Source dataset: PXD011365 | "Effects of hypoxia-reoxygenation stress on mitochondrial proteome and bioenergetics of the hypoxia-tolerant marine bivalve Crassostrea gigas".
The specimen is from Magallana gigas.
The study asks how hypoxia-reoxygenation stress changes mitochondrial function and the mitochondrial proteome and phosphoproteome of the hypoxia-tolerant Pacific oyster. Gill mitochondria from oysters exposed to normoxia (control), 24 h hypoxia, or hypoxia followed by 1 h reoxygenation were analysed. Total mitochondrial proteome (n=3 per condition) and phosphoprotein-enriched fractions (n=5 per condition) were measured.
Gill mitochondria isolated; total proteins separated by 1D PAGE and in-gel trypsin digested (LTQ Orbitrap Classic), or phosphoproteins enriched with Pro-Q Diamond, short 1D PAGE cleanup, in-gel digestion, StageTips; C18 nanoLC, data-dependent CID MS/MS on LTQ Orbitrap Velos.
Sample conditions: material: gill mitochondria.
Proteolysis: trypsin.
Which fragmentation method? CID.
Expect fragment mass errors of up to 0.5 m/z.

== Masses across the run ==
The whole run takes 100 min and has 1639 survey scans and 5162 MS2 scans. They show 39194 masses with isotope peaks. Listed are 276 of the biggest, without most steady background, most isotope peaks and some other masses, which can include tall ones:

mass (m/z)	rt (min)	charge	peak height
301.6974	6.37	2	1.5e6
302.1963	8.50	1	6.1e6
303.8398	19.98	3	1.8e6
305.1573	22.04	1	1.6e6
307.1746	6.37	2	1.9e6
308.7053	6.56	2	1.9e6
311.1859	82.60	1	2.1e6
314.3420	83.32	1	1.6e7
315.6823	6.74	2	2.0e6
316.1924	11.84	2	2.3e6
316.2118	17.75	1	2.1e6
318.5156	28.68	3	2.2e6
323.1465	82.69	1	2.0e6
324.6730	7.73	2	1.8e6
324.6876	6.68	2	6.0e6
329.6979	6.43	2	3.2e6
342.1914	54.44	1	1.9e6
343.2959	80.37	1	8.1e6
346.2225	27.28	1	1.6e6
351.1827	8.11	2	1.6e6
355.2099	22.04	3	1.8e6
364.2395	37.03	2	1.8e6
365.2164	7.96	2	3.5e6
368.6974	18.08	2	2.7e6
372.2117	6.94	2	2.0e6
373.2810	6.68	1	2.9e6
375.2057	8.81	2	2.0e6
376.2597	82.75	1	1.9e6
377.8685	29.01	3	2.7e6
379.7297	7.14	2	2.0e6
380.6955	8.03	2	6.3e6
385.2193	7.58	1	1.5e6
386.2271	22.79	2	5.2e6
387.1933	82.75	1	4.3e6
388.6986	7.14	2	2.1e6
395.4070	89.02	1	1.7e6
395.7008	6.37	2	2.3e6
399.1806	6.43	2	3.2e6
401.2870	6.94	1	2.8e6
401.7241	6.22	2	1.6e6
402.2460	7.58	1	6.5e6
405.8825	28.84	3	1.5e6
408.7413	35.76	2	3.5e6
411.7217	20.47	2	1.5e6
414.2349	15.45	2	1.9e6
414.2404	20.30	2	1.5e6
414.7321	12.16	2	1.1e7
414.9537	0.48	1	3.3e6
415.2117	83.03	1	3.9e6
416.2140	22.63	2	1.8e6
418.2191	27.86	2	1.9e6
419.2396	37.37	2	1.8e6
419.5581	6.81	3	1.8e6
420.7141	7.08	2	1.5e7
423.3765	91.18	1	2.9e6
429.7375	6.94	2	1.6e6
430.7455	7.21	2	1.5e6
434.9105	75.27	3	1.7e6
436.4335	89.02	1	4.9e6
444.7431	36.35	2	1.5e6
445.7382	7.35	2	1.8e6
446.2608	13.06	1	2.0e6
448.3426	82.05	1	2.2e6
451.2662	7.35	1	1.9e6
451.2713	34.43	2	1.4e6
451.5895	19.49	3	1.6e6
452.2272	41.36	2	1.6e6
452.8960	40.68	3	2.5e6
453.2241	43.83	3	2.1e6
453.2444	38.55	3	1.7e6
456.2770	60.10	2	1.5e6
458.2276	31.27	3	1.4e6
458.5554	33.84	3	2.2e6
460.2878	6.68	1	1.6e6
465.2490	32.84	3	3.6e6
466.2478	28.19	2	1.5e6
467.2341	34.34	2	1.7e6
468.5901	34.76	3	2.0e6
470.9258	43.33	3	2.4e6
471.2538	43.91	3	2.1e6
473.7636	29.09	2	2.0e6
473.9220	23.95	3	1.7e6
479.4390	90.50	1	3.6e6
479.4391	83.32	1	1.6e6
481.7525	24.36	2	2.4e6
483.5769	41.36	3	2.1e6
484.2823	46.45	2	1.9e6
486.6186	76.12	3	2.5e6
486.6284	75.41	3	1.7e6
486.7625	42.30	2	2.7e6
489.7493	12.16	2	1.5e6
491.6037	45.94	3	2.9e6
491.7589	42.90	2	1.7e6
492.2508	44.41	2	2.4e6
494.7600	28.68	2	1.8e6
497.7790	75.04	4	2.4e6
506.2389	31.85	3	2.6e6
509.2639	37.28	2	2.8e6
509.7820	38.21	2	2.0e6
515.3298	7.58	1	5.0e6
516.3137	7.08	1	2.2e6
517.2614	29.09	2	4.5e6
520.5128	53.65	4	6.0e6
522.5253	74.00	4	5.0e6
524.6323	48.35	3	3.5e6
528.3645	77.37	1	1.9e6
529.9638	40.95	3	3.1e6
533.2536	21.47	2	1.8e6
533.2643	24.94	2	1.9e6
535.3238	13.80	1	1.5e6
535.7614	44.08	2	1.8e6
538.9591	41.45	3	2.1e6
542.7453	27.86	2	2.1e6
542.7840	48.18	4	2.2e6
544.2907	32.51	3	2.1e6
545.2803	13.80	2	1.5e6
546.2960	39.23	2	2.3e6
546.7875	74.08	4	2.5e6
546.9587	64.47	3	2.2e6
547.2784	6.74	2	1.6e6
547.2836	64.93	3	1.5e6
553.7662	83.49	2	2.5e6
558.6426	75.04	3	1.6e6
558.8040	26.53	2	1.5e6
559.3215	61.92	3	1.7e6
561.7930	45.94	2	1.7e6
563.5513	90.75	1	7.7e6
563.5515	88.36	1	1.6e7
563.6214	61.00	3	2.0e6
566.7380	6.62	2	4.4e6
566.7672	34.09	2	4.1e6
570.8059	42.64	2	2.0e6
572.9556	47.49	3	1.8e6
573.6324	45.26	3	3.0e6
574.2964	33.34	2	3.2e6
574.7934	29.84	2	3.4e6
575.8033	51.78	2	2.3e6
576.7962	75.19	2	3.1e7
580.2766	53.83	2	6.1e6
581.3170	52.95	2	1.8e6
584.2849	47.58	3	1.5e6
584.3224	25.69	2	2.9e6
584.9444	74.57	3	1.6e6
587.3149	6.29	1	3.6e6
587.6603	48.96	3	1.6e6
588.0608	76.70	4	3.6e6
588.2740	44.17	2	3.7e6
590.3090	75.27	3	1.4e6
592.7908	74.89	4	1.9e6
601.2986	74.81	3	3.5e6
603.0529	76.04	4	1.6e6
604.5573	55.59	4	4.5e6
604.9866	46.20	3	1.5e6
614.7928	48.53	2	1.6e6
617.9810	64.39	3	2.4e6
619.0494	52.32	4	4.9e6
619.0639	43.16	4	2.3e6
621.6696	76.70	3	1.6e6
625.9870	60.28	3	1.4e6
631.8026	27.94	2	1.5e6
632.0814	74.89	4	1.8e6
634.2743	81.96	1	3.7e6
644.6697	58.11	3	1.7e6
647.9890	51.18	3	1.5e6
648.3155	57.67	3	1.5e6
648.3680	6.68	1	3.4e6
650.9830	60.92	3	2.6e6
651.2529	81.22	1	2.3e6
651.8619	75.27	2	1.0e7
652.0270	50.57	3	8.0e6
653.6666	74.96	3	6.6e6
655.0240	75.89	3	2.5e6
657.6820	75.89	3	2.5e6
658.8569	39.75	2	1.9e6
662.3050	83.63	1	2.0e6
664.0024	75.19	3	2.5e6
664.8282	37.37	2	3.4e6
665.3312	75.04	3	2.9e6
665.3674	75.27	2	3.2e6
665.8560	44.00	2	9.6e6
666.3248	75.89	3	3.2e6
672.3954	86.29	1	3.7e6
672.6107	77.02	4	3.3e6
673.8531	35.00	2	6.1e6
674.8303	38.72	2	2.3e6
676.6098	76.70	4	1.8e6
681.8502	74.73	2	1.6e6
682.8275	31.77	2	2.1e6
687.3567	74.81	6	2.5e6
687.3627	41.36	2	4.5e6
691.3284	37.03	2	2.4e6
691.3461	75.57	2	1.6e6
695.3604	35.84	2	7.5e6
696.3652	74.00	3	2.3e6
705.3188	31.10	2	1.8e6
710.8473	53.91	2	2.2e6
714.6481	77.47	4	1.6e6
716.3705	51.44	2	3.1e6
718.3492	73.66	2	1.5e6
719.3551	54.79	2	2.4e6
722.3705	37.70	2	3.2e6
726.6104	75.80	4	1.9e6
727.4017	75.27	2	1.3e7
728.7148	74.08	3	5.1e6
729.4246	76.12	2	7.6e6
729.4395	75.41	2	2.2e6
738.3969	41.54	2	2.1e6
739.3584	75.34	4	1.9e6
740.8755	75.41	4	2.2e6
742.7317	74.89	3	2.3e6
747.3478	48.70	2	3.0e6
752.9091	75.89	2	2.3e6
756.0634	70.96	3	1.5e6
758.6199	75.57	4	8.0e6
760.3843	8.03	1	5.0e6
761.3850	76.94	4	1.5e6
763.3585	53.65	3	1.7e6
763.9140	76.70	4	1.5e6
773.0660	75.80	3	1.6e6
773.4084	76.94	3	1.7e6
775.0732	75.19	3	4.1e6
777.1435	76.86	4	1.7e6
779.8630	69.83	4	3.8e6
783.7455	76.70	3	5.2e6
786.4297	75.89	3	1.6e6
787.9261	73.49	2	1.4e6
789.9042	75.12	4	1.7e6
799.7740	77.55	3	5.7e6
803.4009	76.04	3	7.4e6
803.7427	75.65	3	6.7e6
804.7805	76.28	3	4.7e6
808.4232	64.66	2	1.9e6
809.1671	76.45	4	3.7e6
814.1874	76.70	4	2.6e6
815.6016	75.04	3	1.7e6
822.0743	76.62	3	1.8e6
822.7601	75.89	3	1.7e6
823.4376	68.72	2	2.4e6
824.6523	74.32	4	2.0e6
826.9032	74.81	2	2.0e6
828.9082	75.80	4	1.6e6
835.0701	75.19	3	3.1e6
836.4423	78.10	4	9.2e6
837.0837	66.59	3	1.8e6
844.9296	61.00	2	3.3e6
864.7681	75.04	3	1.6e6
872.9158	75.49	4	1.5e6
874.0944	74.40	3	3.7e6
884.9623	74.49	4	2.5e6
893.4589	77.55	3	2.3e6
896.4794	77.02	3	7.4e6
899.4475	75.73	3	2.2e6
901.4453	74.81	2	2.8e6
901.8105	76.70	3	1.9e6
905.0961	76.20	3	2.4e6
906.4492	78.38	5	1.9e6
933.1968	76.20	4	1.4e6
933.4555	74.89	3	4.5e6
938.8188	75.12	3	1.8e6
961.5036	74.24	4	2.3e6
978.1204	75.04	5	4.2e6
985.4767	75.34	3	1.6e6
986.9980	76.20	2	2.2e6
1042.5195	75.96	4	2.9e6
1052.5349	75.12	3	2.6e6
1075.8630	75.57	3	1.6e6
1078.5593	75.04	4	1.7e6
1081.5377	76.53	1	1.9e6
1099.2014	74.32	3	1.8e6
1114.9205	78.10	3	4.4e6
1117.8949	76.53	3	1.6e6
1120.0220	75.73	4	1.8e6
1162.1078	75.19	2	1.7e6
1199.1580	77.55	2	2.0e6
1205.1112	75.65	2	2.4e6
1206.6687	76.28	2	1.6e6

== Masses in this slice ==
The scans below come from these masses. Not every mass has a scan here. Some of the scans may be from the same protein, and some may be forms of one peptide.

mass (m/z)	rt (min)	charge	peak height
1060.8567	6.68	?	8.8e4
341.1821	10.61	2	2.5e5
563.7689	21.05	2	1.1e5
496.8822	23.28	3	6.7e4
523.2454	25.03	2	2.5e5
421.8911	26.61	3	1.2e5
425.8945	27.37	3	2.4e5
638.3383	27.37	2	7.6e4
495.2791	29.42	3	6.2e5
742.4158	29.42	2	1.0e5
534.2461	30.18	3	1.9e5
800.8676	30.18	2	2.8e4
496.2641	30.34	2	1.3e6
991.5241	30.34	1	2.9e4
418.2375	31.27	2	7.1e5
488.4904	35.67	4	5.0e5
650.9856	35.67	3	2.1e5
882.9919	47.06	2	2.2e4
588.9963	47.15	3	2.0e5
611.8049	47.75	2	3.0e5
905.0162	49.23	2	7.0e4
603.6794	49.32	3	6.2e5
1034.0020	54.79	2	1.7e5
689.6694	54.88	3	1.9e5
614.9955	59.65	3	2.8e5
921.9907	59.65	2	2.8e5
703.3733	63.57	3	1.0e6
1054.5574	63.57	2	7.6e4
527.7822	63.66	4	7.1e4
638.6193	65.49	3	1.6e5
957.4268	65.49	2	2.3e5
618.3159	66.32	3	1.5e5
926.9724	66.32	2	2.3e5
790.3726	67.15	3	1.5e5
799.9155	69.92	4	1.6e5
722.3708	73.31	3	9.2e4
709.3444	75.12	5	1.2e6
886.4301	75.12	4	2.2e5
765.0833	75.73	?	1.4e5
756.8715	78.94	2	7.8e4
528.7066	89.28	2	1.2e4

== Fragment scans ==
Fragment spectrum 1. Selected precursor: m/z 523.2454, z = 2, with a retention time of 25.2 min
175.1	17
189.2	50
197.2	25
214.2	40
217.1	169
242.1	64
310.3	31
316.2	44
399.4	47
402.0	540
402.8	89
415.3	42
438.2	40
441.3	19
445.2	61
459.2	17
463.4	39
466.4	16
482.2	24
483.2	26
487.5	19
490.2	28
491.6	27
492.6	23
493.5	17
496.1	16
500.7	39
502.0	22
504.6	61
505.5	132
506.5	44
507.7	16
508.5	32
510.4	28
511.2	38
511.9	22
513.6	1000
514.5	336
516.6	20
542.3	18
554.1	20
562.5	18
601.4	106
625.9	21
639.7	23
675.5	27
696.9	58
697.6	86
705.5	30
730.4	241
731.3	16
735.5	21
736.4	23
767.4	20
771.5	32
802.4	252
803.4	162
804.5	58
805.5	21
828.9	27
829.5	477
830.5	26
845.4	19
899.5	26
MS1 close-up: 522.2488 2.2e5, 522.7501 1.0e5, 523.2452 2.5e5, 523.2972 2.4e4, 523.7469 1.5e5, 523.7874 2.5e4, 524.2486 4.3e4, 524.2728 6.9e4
Interpreted peaks:
| m/z | ion |
|---|---|
| 310.3 | y2+ |
| 438.2 | y3+ |
| 601.4 | y4+ |
| 730.4 | y5+ |
| 829.5 | y6+ |
| 415.3 | y6++ |
| 217.1 | b2+ |
| 316.2 | b3+ |
| 445.2 | b4+ |
| 736.4 | b6+ |
| 899.5 | b7+ |
| 189.2 | a2+ |
| 731.3 | y5+ M+1 |
| 830.5 | y6+ M+1 |
Putative peptide: SEVEYQYK 99%

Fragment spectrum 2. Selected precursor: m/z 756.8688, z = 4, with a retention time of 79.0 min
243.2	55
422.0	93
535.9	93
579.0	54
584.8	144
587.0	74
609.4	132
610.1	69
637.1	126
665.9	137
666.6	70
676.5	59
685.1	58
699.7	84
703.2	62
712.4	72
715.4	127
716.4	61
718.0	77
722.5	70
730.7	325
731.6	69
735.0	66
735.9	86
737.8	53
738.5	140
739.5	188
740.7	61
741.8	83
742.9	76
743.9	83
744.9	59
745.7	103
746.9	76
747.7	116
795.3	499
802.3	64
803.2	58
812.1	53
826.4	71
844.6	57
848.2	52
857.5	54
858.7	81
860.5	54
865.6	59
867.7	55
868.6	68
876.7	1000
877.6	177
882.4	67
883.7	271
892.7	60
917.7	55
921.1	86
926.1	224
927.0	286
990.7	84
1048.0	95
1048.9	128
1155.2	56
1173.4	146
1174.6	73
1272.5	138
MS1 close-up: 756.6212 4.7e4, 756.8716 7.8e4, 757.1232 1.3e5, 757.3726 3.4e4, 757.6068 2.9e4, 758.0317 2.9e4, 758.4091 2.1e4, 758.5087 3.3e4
Interpreted peaks: none
Putative peptide: no peptide assigned

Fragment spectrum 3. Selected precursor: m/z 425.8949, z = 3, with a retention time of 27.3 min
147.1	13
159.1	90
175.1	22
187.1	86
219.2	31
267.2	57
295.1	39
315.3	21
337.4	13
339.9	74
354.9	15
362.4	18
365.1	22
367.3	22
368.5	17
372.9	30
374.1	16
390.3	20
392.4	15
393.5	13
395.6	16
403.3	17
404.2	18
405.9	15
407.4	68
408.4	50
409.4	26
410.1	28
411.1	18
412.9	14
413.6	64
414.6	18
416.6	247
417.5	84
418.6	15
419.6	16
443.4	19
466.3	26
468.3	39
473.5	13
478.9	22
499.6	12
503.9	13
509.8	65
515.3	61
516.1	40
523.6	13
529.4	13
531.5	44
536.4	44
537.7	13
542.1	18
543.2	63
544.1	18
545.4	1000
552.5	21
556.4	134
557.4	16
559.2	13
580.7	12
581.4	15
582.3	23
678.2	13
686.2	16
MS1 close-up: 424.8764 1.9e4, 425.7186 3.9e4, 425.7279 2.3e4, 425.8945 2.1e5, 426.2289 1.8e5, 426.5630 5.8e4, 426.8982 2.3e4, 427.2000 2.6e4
Interpreted peaks:
| m/z | ion |
|---|---|
| 175.1 | y1+ |
| 367.3 | y7++ |
| 509.8 | y10++ |
| 545.4 | y11++ |
| 187.1 | b2+ |
| 543.2 | b6+ |
| 159.1 | a2+ |
| 544.1 | b6+ M+1 |
Putative peptide: DAAPSTSGSAKKR 95%

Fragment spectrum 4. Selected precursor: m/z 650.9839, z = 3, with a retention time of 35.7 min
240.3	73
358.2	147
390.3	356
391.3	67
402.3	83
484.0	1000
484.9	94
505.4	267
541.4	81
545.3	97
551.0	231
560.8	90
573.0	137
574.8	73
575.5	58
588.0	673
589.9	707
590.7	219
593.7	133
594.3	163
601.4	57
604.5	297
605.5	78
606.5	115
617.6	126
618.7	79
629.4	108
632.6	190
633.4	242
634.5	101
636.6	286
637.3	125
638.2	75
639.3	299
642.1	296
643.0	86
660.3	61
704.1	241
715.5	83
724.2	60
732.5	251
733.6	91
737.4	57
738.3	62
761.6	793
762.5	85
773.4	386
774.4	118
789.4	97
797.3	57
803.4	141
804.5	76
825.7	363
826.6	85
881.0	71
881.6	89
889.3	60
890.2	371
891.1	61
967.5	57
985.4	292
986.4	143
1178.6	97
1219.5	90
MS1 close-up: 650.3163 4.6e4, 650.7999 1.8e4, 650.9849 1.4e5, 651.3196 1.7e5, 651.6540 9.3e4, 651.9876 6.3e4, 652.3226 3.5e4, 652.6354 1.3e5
Interpreted peaks:
| m/z | ion |
|---|---|
| 390.3 | y3+ |
| 505.4 | y4+ |
| 604.5 | y5+ |
| 732.5 | y6+ |
| 803.4 | y7+ |
| 484.0 | y8++ |
| 541.4 | y9++ |
| 1178.6 | y10+ |
| 589.9 | y10++ |
| 704.1 | y12++ |
| 761.6 | y13++ |
| 825.7 | y14++ |
| 551.0 | y14+++ |
| 890.2 | y15++ |
| 617.6 | y16+++ |
| 545.3 | b5+ |
| 660.3 | b6+ |
| 773.4 | b7+ |
| 985.4 | b9+ |
| 574.8 | b10++ |
| 1219.5 | b11+ |
| 724.2 | b13++ |
| 967.5 | b9-H2O+ |
| 601.4 | b11-H2O++ |
| 402.3 | a4+ or y7++ |
| 391.3 | y3+ M+1 |
| 605.5 | y5+ M+1 |
| 733.6 | y6+ M+1 |
| 774.4 | b7+ M+1 |
| 804.5 | y7+ M+1 |
| 986.4 | b9+ M+1 |
Putative peptide: TAEKDDIPDYAQVDKSR 99%

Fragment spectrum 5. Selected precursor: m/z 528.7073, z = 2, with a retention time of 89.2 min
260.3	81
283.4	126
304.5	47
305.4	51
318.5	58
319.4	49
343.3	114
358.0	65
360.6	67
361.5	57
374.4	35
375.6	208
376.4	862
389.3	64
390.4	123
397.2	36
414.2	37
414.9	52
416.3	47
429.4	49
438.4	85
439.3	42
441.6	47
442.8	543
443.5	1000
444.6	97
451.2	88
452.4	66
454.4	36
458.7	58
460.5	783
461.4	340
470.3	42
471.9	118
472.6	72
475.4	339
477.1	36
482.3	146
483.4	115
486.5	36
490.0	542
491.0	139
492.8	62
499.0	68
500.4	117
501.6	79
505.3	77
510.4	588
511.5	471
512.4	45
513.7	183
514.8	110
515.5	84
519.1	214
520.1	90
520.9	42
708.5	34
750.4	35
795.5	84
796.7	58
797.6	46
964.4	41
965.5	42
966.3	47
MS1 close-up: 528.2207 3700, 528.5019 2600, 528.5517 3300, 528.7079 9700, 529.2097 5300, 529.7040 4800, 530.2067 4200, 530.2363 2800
Interpreted peaks: none
Putative peptide: no confident match

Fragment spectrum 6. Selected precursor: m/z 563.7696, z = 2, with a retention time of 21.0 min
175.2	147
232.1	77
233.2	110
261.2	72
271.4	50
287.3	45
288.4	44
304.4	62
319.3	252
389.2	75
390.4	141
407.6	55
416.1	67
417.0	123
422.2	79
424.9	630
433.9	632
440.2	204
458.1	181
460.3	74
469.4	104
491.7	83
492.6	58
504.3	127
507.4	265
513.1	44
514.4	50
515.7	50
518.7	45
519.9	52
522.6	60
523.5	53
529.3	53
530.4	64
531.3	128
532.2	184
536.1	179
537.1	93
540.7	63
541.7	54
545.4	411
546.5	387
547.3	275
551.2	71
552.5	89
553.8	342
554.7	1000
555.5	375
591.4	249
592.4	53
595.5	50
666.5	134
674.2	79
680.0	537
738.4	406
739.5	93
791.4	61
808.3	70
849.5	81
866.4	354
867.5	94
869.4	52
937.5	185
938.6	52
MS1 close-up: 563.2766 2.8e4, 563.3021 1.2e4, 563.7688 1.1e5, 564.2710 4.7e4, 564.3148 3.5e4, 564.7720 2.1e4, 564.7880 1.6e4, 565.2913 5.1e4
Interpreted peaks:
| m/z | ion |
|---|---|
| 175.2 | y1+ |
| 232.1 | y2+ |
| 319.3 | y3+ |
| 390.4 | y4+ |
| 504.3 | y5+ |
| 591.4 | y6+ |
| 738.4 | y7+ |
| 866.4 | y8+ |
| 433.9 | y8++ |
| 507.4 | y9++ |
| 261.2 | b2+ |
| 389.2 | b3+ |
| 808.3 | b7+ |
| 849.5 | y8-NH3+ |
| 424.9 | y8-H2O++ |
| 791.4 | b7-NH3+ |
| 233.2 | a2+ |
| 554.7 | parent-H2O++ |
| 592.4 | y6+ M+1 |
| 739.5 | y7+ M+1 |
| 867.5 | y8+ M+1 |
Putative peptide: LFQM(ox)SNASGR 99%

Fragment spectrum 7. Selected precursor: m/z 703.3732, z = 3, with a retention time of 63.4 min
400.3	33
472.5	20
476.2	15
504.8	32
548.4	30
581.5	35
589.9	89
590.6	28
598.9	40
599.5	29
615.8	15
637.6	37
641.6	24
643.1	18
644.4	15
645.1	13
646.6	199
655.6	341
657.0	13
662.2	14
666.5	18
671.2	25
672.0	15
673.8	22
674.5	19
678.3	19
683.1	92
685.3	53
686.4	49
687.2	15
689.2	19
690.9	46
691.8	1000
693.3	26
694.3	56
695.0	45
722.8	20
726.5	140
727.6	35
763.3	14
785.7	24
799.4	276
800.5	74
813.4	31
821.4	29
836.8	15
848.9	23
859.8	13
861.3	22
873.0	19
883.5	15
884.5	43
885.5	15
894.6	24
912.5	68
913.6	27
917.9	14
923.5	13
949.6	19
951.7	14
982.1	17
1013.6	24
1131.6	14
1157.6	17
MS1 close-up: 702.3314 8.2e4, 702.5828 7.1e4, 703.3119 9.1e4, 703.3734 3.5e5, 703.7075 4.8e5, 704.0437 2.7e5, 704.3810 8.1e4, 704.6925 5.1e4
Interpreted peaks:
| m/z | ion |
|---|---|
| 799.4 | y7+ |
| 400.3 | y7++ |
| 912.5 | y8+ |
| 1013.6 | y9+ |
| 691.8 | y13++ |
| 726.5 | b6+ |
| 504.8 | b9++ |
| 548.4 | b10++ |
| 598.9 | b11++ |
| 655.6 | b12++ |
| 785.7 | b14++ |
| 685.3 | y6-NH3+ |
| 683.1 | y13-H2O++ |
| 589.9 | b11-H2O++ |
| 646.6 | b12-H2O++ |
| 727.6 | b6+ M+1 |
| 800.5 | y7+ M+1 |
| 913.6 | y8+ M+1 |
Putative peptide: VRLDLEPQGSTLPYFASSK 99%

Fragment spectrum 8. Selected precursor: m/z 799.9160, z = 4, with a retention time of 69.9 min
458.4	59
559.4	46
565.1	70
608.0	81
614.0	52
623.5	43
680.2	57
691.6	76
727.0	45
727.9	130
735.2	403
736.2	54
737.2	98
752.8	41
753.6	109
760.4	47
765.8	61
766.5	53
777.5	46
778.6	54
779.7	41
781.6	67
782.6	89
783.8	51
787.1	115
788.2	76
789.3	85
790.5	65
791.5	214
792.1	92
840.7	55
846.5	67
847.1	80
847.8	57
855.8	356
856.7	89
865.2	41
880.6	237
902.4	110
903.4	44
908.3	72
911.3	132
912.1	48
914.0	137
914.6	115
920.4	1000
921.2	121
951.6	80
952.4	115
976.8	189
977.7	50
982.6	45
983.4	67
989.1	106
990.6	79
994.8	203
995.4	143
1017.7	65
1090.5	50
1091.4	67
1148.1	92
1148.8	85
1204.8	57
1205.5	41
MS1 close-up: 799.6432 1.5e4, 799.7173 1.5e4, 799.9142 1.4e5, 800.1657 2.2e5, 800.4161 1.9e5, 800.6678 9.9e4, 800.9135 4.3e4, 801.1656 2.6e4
Interpreted peaks: none
Putative peptide: no confident match

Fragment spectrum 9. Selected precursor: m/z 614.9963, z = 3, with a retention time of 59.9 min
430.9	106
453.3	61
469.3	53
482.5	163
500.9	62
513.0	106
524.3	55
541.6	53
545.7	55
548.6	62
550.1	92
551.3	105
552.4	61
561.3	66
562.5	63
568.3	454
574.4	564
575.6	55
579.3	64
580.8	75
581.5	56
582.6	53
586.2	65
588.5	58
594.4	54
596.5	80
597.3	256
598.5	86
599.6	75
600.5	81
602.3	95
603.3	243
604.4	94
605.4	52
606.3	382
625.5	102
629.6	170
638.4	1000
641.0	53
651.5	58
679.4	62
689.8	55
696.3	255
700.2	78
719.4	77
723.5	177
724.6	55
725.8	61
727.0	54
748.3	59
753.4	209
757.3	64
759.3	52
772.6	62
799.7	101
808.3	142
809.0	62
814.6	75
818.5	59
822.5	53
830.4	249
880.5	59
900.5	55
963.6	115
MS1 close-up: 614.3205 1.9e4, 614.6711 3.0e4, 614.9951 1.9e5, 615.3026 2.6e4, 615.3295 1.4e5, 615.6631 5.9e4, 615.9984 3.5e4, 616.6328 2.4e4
Interpreted peaks:
| m/z | ion |
|---|---|
| 625.5 | y5+ |
| 753.4 | y6+ |
| 963.6 | y8+ |
| 482.5 | y8++ |
| 574.4 | y10++ |
| 638.4 | y11++ |
| 723.5 | y13++ |
| 808.3 | y15++ |
| 568.3 | b6+ |
| 696.3 | b7+ |
| 880.5 | b9+ |
| 799.7 | y15-H2O++ |
| 551.3 | b6-NH3+ |
Putative peptide: NLGLGIQPSPIQYDATR 90%

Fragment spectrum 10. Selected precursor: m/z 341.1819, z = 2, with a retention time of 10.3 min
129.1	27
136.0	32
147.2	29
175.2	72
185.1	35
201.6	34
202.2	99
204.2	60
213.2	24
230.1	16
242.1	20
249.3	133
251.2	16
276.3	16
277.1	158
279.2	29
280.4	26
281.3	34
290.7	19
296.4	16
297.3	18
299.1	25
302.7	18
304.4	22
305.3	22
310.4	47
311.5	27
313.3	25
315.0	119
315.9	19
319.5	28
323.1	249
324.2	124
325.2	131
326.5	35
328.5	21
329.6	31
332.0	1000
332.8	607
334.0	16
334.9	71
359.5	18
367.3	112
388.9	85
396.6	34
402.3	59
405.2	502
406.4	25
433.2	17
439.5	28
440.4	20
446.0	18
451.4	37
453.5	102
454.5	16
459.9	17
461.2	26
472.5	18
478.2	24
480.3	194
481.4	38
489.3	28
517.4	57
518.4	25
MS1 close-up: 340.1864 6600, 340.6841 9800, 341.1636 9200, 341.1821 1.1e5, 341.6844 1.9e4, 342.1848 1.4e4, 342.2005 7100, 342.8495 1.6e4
Interpreted peaks: none
Putative peptide: no reliable match

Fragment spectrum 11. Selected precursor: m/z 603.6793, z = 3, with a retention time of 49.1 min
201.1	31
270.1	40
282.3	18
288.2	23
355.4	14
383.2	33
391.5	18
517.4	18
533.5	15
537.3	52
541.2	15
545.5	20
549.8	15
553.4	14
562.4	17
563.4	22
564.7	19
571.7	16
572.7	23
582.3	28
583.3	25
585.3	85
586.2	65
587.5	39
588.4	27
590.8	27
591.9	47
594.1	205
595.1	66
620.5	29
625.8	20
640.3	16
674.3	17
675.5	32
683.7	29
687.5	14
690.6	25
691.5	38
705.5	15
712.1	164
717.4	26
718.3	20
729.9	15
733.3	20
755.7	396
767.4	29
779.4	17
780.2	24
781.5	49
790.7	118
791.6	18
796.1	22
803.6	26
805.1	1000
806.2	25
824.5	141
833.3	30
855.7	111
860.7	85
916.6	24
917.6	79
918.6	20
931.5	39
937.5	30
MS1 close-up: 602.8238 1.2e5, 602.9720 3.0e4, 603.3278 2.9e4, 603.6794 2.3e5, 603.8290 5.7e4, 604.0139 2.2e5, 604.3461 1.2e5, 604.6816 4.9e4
Interpreted peaks:
| m/z | ion |
|---|---|
| 585.3 | y5+ |
| 781.5 | y7+ |
| 683.7 | y13++ |
| 712.1 | y14++ |
| 755.7 | y15++ |
| 805.1 | y16++ |
| 855.7 | y17++ |
| 563.4 | b12++ |
Putative peptide: VTVSGDGLSLVPVNRPAK 99%

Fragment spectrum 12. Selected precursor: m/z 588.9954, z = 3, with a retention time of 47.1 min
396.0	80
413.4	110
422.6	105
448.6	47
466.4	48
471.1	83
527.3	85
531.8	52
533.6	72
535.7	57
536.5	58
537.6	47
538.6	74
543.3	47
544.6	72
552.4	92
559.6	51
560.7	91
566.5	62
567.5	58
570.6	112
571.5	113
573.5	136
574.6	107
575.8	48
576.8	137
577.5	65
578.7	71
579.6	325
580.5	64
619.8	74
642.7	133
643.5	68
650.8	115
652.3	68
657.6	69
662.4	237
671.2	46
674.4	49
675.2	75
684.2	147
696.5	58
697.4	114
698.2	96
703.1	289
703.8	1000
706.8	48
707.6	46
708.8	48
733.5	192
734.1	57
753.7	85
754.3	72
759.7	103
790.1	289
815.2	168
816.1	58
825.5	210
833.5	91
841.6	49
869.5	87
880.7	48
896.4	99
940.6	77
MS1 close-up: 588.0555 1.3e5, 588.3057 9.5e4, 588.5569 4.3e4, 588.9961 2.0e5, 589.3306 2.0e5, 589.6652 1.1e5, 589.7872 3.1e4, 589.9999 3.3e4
Interpreted peaks:
| m/z | ion |
|---|---|
| 662.4 | y6+ |
| 825.5 | y7+ |
| 413.4 | y7++ |
| 896.4 | y8+ |
| 684.2 | y12++ |
| 733.5 | y13++ |
| 790.1 | y14++ |
| 833.5 | y15++ |
| 527.3 | b5+ |
| 869.5 | b8+ |
| 940.6 | b9+ |
| 471.1 | b9++ |
| 552.4 | b10++ |
| 759.7 | b14++ |
Putative peptide: VSIVQDKVAYAEITTK 99%

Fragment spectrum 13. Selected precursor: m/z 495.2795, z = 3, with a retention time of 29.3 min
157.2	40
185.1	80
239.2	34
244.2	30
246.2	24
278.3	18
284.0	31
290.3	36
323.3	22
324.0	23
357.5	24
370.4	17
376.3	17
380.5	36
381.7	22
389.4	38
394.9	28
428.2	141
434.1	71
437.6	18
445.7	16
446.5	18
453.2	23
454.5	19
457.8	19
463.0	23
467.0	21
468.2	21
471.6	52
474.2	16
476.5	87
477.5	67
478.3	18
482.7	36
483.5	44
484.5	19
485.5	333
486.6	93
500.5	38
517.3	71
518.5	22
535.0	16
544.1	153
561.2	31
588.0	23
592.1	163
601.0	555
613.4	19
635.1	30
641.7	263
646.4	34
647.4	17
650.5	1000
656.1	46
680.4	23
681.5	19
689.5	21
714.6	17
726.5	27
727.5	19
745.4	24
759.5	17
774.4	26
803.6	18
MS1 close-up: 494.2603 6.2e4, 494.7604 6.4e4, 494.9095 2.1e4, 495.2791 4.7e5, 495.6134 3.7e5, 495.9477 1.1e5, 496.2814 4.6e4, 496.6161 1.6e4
Interpreted peaks:
| m/z | ion |
|---|---|
| 500.5 | y9++ |
| 544.1 | y10++ |
| 601.0 | y11++ |
| 650.5 | y12++ |
| 185.1 | b2+ |
| 485.5 | b5+ |
| 428.2 | y12-H2O+++ |
| 641.7 | y12-H2O++ or y12-NH3++ |
| 486.6 | b5+ M+1 |
Putative peptide: ALVNSPTSPSNLKR 90%

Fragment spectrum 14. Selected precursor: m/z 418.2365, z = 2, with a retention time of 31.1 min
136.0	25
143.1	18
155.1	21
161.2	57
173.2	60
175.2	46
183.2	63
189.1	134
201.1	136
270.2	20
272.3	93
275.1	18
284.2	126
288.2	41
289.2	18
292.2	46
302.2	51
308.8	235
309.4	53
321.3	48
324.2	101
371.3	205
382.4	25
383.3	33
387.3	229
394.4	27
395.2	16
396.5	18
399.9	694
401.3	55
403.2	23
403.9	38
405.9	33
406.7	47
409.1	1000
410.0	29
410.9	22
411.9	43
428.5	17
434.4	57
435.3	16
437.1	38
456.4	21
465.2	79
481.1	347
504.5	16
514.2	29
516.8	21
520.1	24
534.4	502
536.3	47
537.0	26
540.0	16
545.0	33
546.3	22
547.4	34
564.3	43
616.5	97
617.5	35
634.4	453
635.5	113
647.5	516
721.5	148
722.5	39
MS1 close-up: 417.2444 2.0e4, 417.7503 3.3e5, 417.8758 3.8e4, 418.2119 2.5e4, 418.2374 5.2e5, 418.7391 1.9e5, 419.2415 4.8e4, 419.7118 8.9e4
Interpreted peaks:
| m/z | ion |
|---|---|
| 175.2 | y1+ |
| 272.3 | y2+ |
| 371.3 | y3+ |
| 534.4 | y4+ |
| 647.5 | y5+ |
| 324.2 | y5++ |
| 189.1 | b2+ |
| 302.2 | b3+ |
| 465.2 | b4+ |
| 284.2 | b3-H2O+ |
| 546.3 | b5-H2O+ |
| 161.2 | a2+ |
| 409.1 | parent-H2O++ |
| 136.0 | Y immonium |
Putative peptide: TSLYVPR 99%

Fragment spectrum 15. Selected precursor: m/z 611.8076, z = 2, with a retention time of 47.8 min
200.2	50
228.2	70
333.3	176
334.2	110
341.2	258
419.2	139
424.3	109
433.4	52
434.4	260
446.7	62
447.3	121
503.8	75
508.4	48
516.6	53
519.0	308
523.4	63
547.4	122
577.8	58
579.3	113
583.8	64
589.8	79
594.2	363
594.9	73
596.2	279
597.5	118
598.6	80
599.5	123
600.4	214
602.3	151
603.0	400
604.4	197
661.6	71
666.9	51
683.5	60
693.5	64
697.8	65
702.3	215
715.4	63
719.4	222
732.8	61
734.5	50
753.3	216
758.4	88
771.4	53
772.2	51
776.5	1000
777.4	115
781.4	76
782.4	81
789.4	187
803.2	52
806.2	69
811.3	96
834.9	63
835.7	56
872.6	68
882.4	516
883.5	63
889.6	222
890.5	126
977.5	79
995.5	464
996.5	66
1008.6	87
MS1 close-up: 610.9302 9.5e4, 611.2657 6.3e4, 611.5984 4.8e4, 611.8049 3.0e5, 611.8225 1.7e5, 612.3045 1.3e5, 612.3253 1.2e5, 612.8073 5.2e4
Interpreted peaks:
| m/z | ion |
|---|---|
| 333.3 | y3+ |
| 434.4 | y4+ |
| 547.4 | y5+ |
| 604.4 | y6+ |
| 719.4 | y7+ |
| 776.5 | y8+ |
| 889.6 | y9+ |
| 519.0 | y10++ |
| 447.3 | b4+ |
| 789.4 | b8+ |
| 890.5 | b9+ |
| 977.5 | b10+ |
| 228.2 | y2-H2O+ |
| 758.4 | y8-H2O+ |
| 771.4 | b8-H2O+ |
| 603.0 | parent-H2O++ |
| 777.4 | y8+ M+1 |
Putative peptide: GEFIGDGLTSAR 99%

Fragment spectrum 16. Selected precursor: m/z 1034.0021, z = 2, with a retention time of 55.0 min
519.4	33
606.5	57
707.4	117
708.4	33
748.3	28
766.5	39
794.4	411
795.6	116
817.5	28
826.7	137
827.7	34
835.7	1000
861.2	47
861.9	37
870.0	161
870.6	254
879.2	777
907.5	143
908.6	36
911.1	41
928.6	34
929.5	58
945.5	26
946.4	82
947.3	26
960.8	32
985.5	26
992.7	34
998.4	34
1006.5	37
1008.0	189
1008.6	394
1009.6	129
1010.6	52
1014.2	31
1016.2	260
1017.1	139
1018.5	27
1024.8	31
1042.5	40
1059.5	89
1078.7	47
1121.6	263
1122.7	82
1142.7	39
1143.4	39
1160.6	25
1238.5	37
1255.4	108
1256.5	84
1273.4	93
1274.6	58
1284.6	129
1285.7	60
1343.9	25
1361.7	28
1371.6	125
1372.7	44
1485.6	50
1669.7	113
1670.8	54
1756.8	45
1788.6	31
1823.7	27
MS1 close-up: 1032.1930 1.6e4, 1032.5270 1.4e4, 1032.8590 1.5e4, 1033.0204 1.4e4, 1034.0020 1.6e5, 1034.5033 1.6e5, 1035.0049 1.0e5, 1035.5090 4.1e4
Interpreted peaks:
| m/z | ion |
|---|---|
| 519.4 | y5+ |
| 606.5 | y6+ |
| 707.4 | y7+ |
| 794.4 | y8+ |
| 907.5 | y9+ |
| 1008.6 | y10+ |
| 1121.6 | y11+ |
| 1284.6 | y12+ |
| 1371.6 | y13+ |
| 1485.6 | y14+ |
| 1669.7 | y16+ |
| 835.7 | y16++ |
| 1756.8 | y17+ |
| 879.2 | y17++ |
| 946.4 | b8+ |
| 1059.5 | b9+ |
| 1160.6 | b10+ |
| 1273.4 | b11+ |
| 1823.7 | b17+ |
| 826.7 | y16-H2O++ |
| 870.0 | y17-H2O++ |
| 928.6 | b8-H2O+ |
| 929.5 | b8-NH3+ |
| 1042.5 | b9-NH3+ |
| 1142.7 | b10-H2O+ |
| 1143.4 | b10-NH3+ |
| 1255.4 | b11-H2O+ |
| 708.4 | y7+ M+1 |
| 795.6 | y8+ M+1 |
| 908.6 | y9+ M+1 |
| 947.3 | b8+ M+1 |
| 1009.6 | y10+ M+1 |
| 1122.7 | y11+ M+1 |
| 1274.6 | b11+ M+1 |
| 1285.7 | y12+ M+1 |
| 1372.7 | y13+ M+1 |
| 1670.8 | y16+ M+1 |
Putative peptide: FYSPSNSYITLSTSTSSPK 99%

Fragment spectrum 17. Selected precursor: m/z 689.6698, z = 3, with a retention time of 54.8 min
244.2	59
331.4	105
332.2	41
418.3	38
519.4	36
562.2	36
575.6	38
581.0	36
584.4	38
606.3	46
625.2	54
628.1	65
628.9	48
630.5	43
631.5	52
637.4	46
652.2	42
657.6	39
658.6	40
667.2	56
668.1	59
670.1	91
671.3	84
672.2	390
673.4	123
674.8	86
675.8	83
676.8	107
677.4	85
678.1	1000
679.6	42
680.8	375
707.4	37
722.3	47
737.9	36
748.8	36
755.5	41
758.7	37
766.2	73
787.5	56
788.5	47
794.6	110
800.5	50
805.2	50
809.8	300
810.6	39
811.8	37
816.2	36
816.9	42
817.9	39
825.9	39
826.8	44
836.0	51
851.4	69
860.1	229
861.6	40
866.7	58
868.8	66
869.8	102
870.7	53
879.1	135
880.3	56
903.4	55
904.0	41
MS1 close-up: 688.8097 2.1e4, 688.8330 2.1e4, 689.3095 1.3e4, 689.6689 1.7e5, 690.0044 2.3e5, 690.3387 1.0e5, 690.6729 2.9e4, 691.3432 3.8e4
The same neutral mass as scan 16, at another charge and at about the same time. The peaks in common include that scan's y5+, y7+, y8+ and y17++.
Interpreted peaks:
| m/z | ion |
|---|---|
| 244.2 | y2+ |
| 331.4 | y3+ |
| 418.3 | y4+ |
| 519.4 | y5+ |
| 707.4 | y7+ |
| 794.6 | y8+ |
| 879.1 | y17++ |
| 680.8 | b12++ |
| 677.4 | y13-H2O++ |
| 672.2 | b12-H2O++ |
| 860.1 | b16-H2O++ |
Putative peptide: FYSPSNSYITLSTSTSSPK 90%

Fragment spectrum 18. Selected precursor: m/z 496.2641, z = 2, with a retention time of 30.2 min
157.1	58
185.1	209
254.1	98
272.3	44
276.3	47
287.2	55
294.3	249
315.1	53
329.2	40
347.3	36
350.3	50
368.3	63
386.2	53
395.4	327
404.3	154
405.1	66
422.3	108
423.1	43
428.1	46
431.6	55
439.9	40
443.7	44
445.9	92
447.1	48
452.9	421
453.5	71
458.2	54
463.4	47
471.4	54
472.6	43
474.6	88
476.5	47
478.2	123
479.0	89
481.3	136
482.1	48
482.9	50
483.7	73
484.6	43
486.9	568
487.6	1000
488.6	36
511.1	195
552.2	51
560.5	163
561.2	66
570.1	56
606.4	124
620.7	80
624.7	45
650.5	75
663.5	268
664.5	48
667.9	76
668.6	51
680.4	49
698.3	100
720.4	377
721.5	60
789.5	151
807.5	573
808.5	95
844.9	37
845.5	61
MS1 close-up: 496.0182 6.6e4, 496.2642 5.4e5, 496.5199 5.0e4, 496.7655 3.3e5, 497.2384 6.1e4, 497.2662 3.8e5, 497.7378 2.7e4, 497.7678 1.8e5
Interpreted peaks:
| m/z | ion |
|---|---|
| 294.3 | y2+ |
| 422.3 | y3+ |
| 606.4 | y5+ |
| 663.5 | y6+ |
| 720.4 | y7+ |
| 807.5 | y8+ |
| 452.9 | y9++ |
| 185.1 | b2+ |
| 329.2 | b4+ |
| 386.2 | b5+ |
| 698.3 | b8+ |
| 845.5 | b9+ |
| 789.5 | y8-H2O+ |
| 395.4 | y8-H2O++ |
| 254.1 | b3-H2O+ |
| 481.3 | b6-H2O+ |
| 552.2 | b7-H2O+ |
| 680.4 | b8-H2O+ |
| 157.1 | a2+ |
| 404.3 | y3-H2O+ or y8++ |
| 487.6 | parent-H2O++ |
| 423.1 | y3+ M+1 |
| 664.5 | y6+ M+1 |
| 721.5 | y7+ M+1 |
| 808.5 | y8+ M+1 |
Putative peptide: SPSGGIAQFK 99%

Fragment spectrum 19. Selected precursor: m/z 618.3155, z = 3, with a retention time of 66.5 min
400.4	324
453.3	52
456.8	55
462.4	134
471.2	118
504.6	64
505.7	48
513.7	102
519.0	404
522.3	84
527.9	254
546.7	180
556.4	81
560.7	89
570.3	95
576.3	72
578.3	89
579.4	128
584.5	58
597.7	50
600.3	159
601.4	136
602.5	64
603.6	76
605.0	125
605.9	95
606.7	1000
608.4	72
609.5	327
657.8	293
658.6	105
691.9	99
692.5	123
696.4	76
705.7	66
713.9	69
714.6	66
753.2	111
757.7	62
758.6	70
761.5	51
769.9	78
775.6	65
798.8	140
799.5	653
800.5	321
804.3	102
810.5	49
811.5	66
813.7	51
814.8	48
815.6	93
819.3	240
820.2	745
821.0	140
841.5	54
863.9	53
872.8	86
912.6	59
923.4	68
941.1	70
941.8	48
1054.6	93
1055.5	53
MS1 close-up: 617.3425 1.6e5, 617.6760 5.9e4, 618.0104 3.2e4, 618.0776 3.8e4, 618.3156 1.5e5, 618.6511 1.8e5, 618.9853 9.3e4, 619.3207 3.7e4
Relative to scan 7, this peptide measures about 255.17 Da lighter. Recurring here: scan 7's y7+, y7++, y8+ and y13++. Shifted by that mass, divided by the ion's charge: that scan's b12++ to 527.9 (b10++ here), b14++ to 657.8 (b12++ here).
Interpreted peaks:
| m/z | ion |
|---|---|
| 799.5 | y7+ |
| 400.4 | y7++ |
| 912.6 | y8+ |
| 456.8 | y8++ |
| 579.4 | y11++ |
| 691.9 | y13++ |
| 696.4 | b6+ |
| 753.2 | b7+ |
| 1054.6 | b10+ |
| 527.9 | b10++ |
| 576.3 | b11++ |
| 657.8 | b12++ |
| 810.5 | b15++ |
| 522.3 | y5-NH3+ |
| 453.3 | b4-H2O+ |
| 462.4 | b9-H2O++ |
| 519.0 | b10-H2O++ |
| 471.2 | b4+ or b9++ |
| 800.5 | y7+ M+1 |
| 1055.5 | b10+ M+1 |
Putative peptide: LDLEPQGSTLPYFASSK 90%

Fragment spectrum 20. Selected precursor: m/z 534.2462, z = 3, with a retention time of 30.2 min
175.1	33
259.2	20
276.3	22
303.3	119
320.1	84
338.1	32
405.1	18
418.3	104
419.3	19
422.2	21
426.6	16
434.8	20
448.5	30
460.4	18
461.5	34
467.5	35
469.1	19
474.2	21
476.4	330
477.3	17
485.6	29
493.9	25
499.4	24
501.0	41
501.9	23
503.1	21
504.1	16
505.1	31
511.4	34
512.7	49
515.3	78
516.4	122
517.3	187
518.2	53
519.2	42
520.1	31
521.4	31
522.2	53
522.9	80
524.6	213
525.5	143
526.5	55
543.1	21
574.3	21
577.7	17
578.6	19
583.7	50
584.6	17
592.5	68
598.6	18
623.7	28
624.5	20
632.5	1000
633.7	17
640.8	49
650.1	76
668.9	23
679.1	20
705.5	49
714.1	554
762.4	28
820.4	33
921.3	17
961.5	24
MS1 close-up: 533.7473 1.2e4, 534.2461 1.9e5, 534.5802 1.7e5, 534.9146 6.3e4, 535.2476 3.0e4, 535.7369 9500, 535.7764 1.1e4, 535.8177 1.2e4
Interpreted peaks:
| m/z | ion |
|---|---|
| 303.3 | y2+ |
| 418.3 | y3+ |
| 517.3 | y4+ |
| 632.5 | y10++ |
| 476.4 | y11+++ |
| 338.1 | b3+ |
| 592.5 | b10++ |
| 320.1 | b3-H2O+ |
| 714.1 | y11++ or b12++ |
| 419.3 | y3+ M+1 |
| 518.2 | y4+ M+1 |
Putative peptide: SSYPDEKNYVDQR 99%

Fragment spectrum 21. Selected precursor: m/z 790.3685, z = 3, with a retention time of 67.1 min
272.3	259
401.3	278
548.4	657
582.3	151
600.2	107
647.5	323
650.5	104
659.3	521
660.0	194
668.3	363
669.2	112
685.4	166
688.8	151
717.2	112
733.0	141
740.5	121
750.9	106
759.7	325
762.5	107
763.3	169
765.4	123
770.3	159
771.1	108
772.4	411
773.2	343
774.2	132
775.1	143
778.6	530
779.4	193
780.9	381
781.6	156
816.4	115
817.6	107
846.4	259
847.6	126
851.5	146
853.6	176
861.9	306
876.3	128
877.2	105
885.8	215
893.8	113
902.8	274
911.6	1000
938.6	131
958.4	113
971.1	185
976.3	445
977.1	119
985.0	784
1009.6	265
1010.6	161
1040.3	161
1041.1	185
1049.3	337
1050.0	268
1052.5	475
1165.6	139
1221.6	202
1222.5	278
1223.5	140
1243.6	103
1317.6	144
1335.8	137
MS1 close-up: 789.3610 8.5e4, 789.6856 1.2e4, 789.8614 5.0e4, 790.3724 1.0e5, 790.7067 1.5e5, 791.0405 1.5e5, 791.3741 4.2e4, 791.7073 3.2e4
Interpreted peaks:
| m/z | ion |
|---|---|
| 272.3 | y2+ |
| 401.3 | y3+ |
| 548.4 | y4+ |
| 647.5 | y5+ |
| 851.5 | y7+ |
| 938.6 | y8+ |
| 1052.5 | y9+ |
| 1165.6 | y10+ |
| 885.8 | y16++ |
| 600.2 | b5+ |
| 763.3 | b6+ |
| 1317.6 | b12+ |
| 659.3 | b12++ |
| 759.7 | b14++ |
| 861.9 | b16++ |
| 911.6 | b17++ |
| 985.0 | b18++ |
| 1049.3 | b19++ |
| 582.3 | b5-H2O+ |
| 958.4 | b9-H2O+ |
| 650.5 | b12-H2O++ |
| 750.9 | b14-H2O++ |
| 976.3 | b18-H2O++ |
Putative peptide: EPQNMYGGVNNINSGFVFEPR 99%

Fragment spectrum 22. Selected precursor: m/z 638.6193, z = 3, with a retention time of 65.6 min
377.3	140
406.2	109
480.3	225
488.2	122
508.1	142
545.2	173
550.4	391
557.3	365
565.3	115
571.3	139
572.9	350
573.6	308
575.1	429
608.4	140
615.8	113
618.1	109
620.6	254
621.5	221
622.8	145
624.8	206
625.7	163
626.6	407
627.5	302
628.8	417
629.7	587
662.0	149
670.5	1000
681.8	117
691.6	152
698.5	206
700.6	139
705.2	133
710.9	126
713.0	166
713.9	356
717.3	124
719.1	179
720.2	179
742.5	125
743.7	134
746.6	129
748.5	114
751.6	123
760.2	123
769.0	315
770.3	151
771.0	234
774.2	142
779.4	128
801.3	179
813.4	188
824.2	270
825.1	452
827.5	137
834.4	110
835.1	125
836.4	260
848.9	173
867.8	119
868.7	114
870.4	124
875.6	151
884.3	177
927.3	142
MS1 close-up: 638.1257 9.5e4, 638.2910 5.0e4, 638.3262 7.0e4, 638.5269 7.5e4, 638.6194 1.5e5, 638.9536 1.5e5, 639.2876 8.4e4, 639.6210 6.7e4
Interpreted peaks:
| m/z | ion |
|---|---|
| 480.3 | y4+ |
| 698.5 | y6+ |
| 813.4 | y7+ |
| 557.3 | y9++ |
| 670.5 | y11++ |
| 713.9 | y12++ |
| 836.4 | y15++ |
| 488.2 | b5+ |
| 575.1 | b6+ |
| 801.3 | b8+ |
| 848.9 | b15++ |
Putative peptide: LESSASPEWNDAFMMAK 99%

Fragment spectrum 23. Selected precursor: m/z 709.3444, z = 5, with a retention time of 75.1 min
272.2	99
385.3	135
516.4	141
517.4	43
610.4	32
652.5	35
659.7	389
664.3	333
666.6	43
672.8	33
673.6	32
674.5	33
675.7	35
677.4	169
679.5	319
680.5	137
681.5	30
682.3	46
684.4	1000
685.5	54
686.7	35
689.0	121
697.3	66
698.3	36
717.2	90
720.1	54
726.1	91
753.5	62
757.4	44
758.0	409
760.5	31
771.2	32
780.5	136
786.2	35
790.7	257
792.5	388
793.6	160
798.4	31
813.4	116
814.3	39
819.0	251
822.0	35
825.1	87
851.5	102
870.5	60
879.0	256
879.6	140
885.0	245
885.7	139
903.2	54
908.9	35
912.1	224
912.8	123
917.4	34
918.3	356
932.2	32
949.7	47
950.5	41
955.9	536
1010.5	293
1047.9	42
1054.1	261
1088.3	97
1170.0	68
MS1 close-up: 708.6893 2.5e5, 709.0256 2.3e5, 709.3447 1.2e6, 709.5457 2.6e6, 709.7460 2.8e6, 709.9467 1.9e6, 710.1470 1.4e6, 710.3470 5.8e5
Interpreted peaks:
| m/z | ion |
|---|---|
| 272.2 | y2+ |
| 385.3 | y3+ |
| 516.4 | y4+ |
| 679.5 | y5+ |
| 792.5 | y6+ |
| 1088.3 | b18++ |
| 780.5 | b19+++ |
| 885.0 | b22+++ |
| 955.9 | b24+++ |
| 726.1 | b18+++ or y18-H2O+++ |
| 517.4 | y4+ M+1 |
| 680.5 | y5+ M+1 |
| 793.6 | y6+ M+1 |
Putative peptide: TKPEHYFSDDEIRENPSEYVNTVLYMLPR 99%

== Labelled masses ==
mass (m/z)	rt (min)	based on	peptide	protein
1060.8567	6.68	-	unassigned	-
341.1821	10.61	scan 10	unassigned	-
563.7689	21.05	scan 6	LFQM(ox)SNASGR	Villin-1 (K1RGK4)
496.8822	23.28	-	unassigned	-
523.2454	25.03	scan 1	SEVEYQYK	CD109 antigen (K1QTV1)
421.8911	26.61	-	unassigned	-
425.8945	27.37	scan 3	DAAPSTSGSAKKR	Poly [ADP-ribose] polymerase (A0A8W8I2B4)
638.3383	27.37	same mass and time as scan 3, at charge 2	DAAPSTSGSAKKR	Poly [ADP-ribose] polymerase (A0A8W8I2B4)
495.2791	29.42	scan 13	ALVNSPTSPSNLKR	CD109 antigen (K1QTV1)
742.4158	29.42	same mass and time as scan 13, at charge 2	ALVNSPTSPSNLKR	CD109 antigen (K1QTV1)
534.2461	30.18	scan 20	SSYPDEKNYVDQR	Spectrin beta chain, brain 4 (A0A8W8I7X5)
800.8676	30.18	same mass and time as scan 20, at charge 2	SSYPDEKNYVDQR	Spectrin beta chain, brain 4 (A0A8W8I7X5)
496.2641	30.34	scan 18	SPSGGIAQFK	CD109 antigen (K1QTV1)
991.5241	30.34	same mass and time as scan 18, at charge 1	SPSGGIAQFK	CD109 antigen (K1QTV1)
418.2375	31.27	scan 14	TSLYVPR	CD109 antigen (K1QTV1)
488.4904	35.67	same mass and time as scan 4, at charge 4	TAEKDDIPDYAQVDKSR	Integrin alpha-4 (K1QIL4)
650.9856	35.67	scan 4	TAEKDDIPDYAQVDKSR	Integrin alpha-4 (K1QIL4)
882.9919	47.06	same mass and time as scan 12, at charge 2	VSIVQDKVAYAEITTK	CD109 antigen (K1QTV1)
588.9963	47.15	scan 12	VSIVQDKVAYAEITTK	CD109 antigen (K1QTV1)
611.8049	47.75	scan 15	GEFIGDGLTSAR	Tyrosine-protein kinase ephrin type A/B receptor-like domain-containing protein (K1R7Y6)
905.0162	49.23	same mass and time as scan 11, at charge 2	VTVSGDGLSLVPVNRPAK	Calponin-homology (CH) domain-containing protein (A0A8W8IQJ7)
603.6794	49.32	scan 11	VTVSGDGLSLVPVNRPAK	Calponin-homology (CH) domain-containing protein (A0A8W8IQJ7)
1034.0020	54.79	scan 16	FYSPSNSYITLSTSTSSPK	CD109 antigen (K1QTV1)
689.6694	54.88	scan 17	FYSPSNSYITLSTSTSSPK	CD109 antigen (K1QTV1)
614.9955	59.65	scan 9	NLGLGIQPSPIQYDATR	CD109 antigen (K1QTV1)
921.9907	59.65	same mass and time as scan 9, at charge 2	NLGLGIQPSPIQYDATR	CD109 antigen (K1QTV1)
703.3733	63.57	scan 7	VRLDLEPQGSTLPYFASSK	CD109 antigen (K1QTV1)
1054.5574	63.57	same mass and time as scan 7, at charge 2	VRLDLEPQGSTLPYFASSK	CD109 antigen (K1QTV1)
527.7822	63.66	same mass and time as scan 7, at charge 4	VRLDLEPQGSTLPYFASSK	CD109 antigen (K1QTV1)
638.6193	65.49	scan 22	LESSASPEWNDAFMMAK	CD109 antigen (K1QTV1)
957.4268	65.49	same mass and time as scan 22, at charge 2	LESSASPEWNDAFMMAK	CD109 antigen (K1QTV1)
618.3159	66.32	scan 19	LDLEPQGSTLPYFASSK	CD109 antigen (K1QTV1)
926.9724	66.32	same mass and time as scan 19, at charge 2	LDLEPQGSTLPYFASSK	CD109 antigen (K1QTV1)
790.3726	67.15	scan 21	EPQNMYGGVNNINSGFVFEPR	CD109 antigen (K1QTV1)
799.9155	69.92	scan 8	unassigned	-
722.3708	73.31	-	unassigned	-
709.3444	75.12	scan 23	TKPEHYFSDDEIRENPSEYVNTVLYMLPR	CD109 antigen (K1QTV1)
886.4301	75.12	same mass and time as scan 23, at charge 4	TKPEHYFSDDEIRENPSEYVNTVLYMLPR	CD109 antigen (K1QTV1)
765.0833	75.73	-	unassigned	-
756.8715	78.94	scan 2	unassigned	-
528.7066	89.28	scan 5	unassigned	-

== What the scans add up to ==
- Scans 1, 7, 9, 12, 13, 14, 16, 17, 18, 19, 21, 22 and 23: 12 peptides of CD109 antigen (CGI_10023706, K1QTV1, Magallana gigas). These scans cover residues 473-488, 682-702, 811-839, 871-889, 900-906, 1046-1053, 1197-1213, 1629-1657, 1747-1763 and 1873-1886 of its 1997 residues.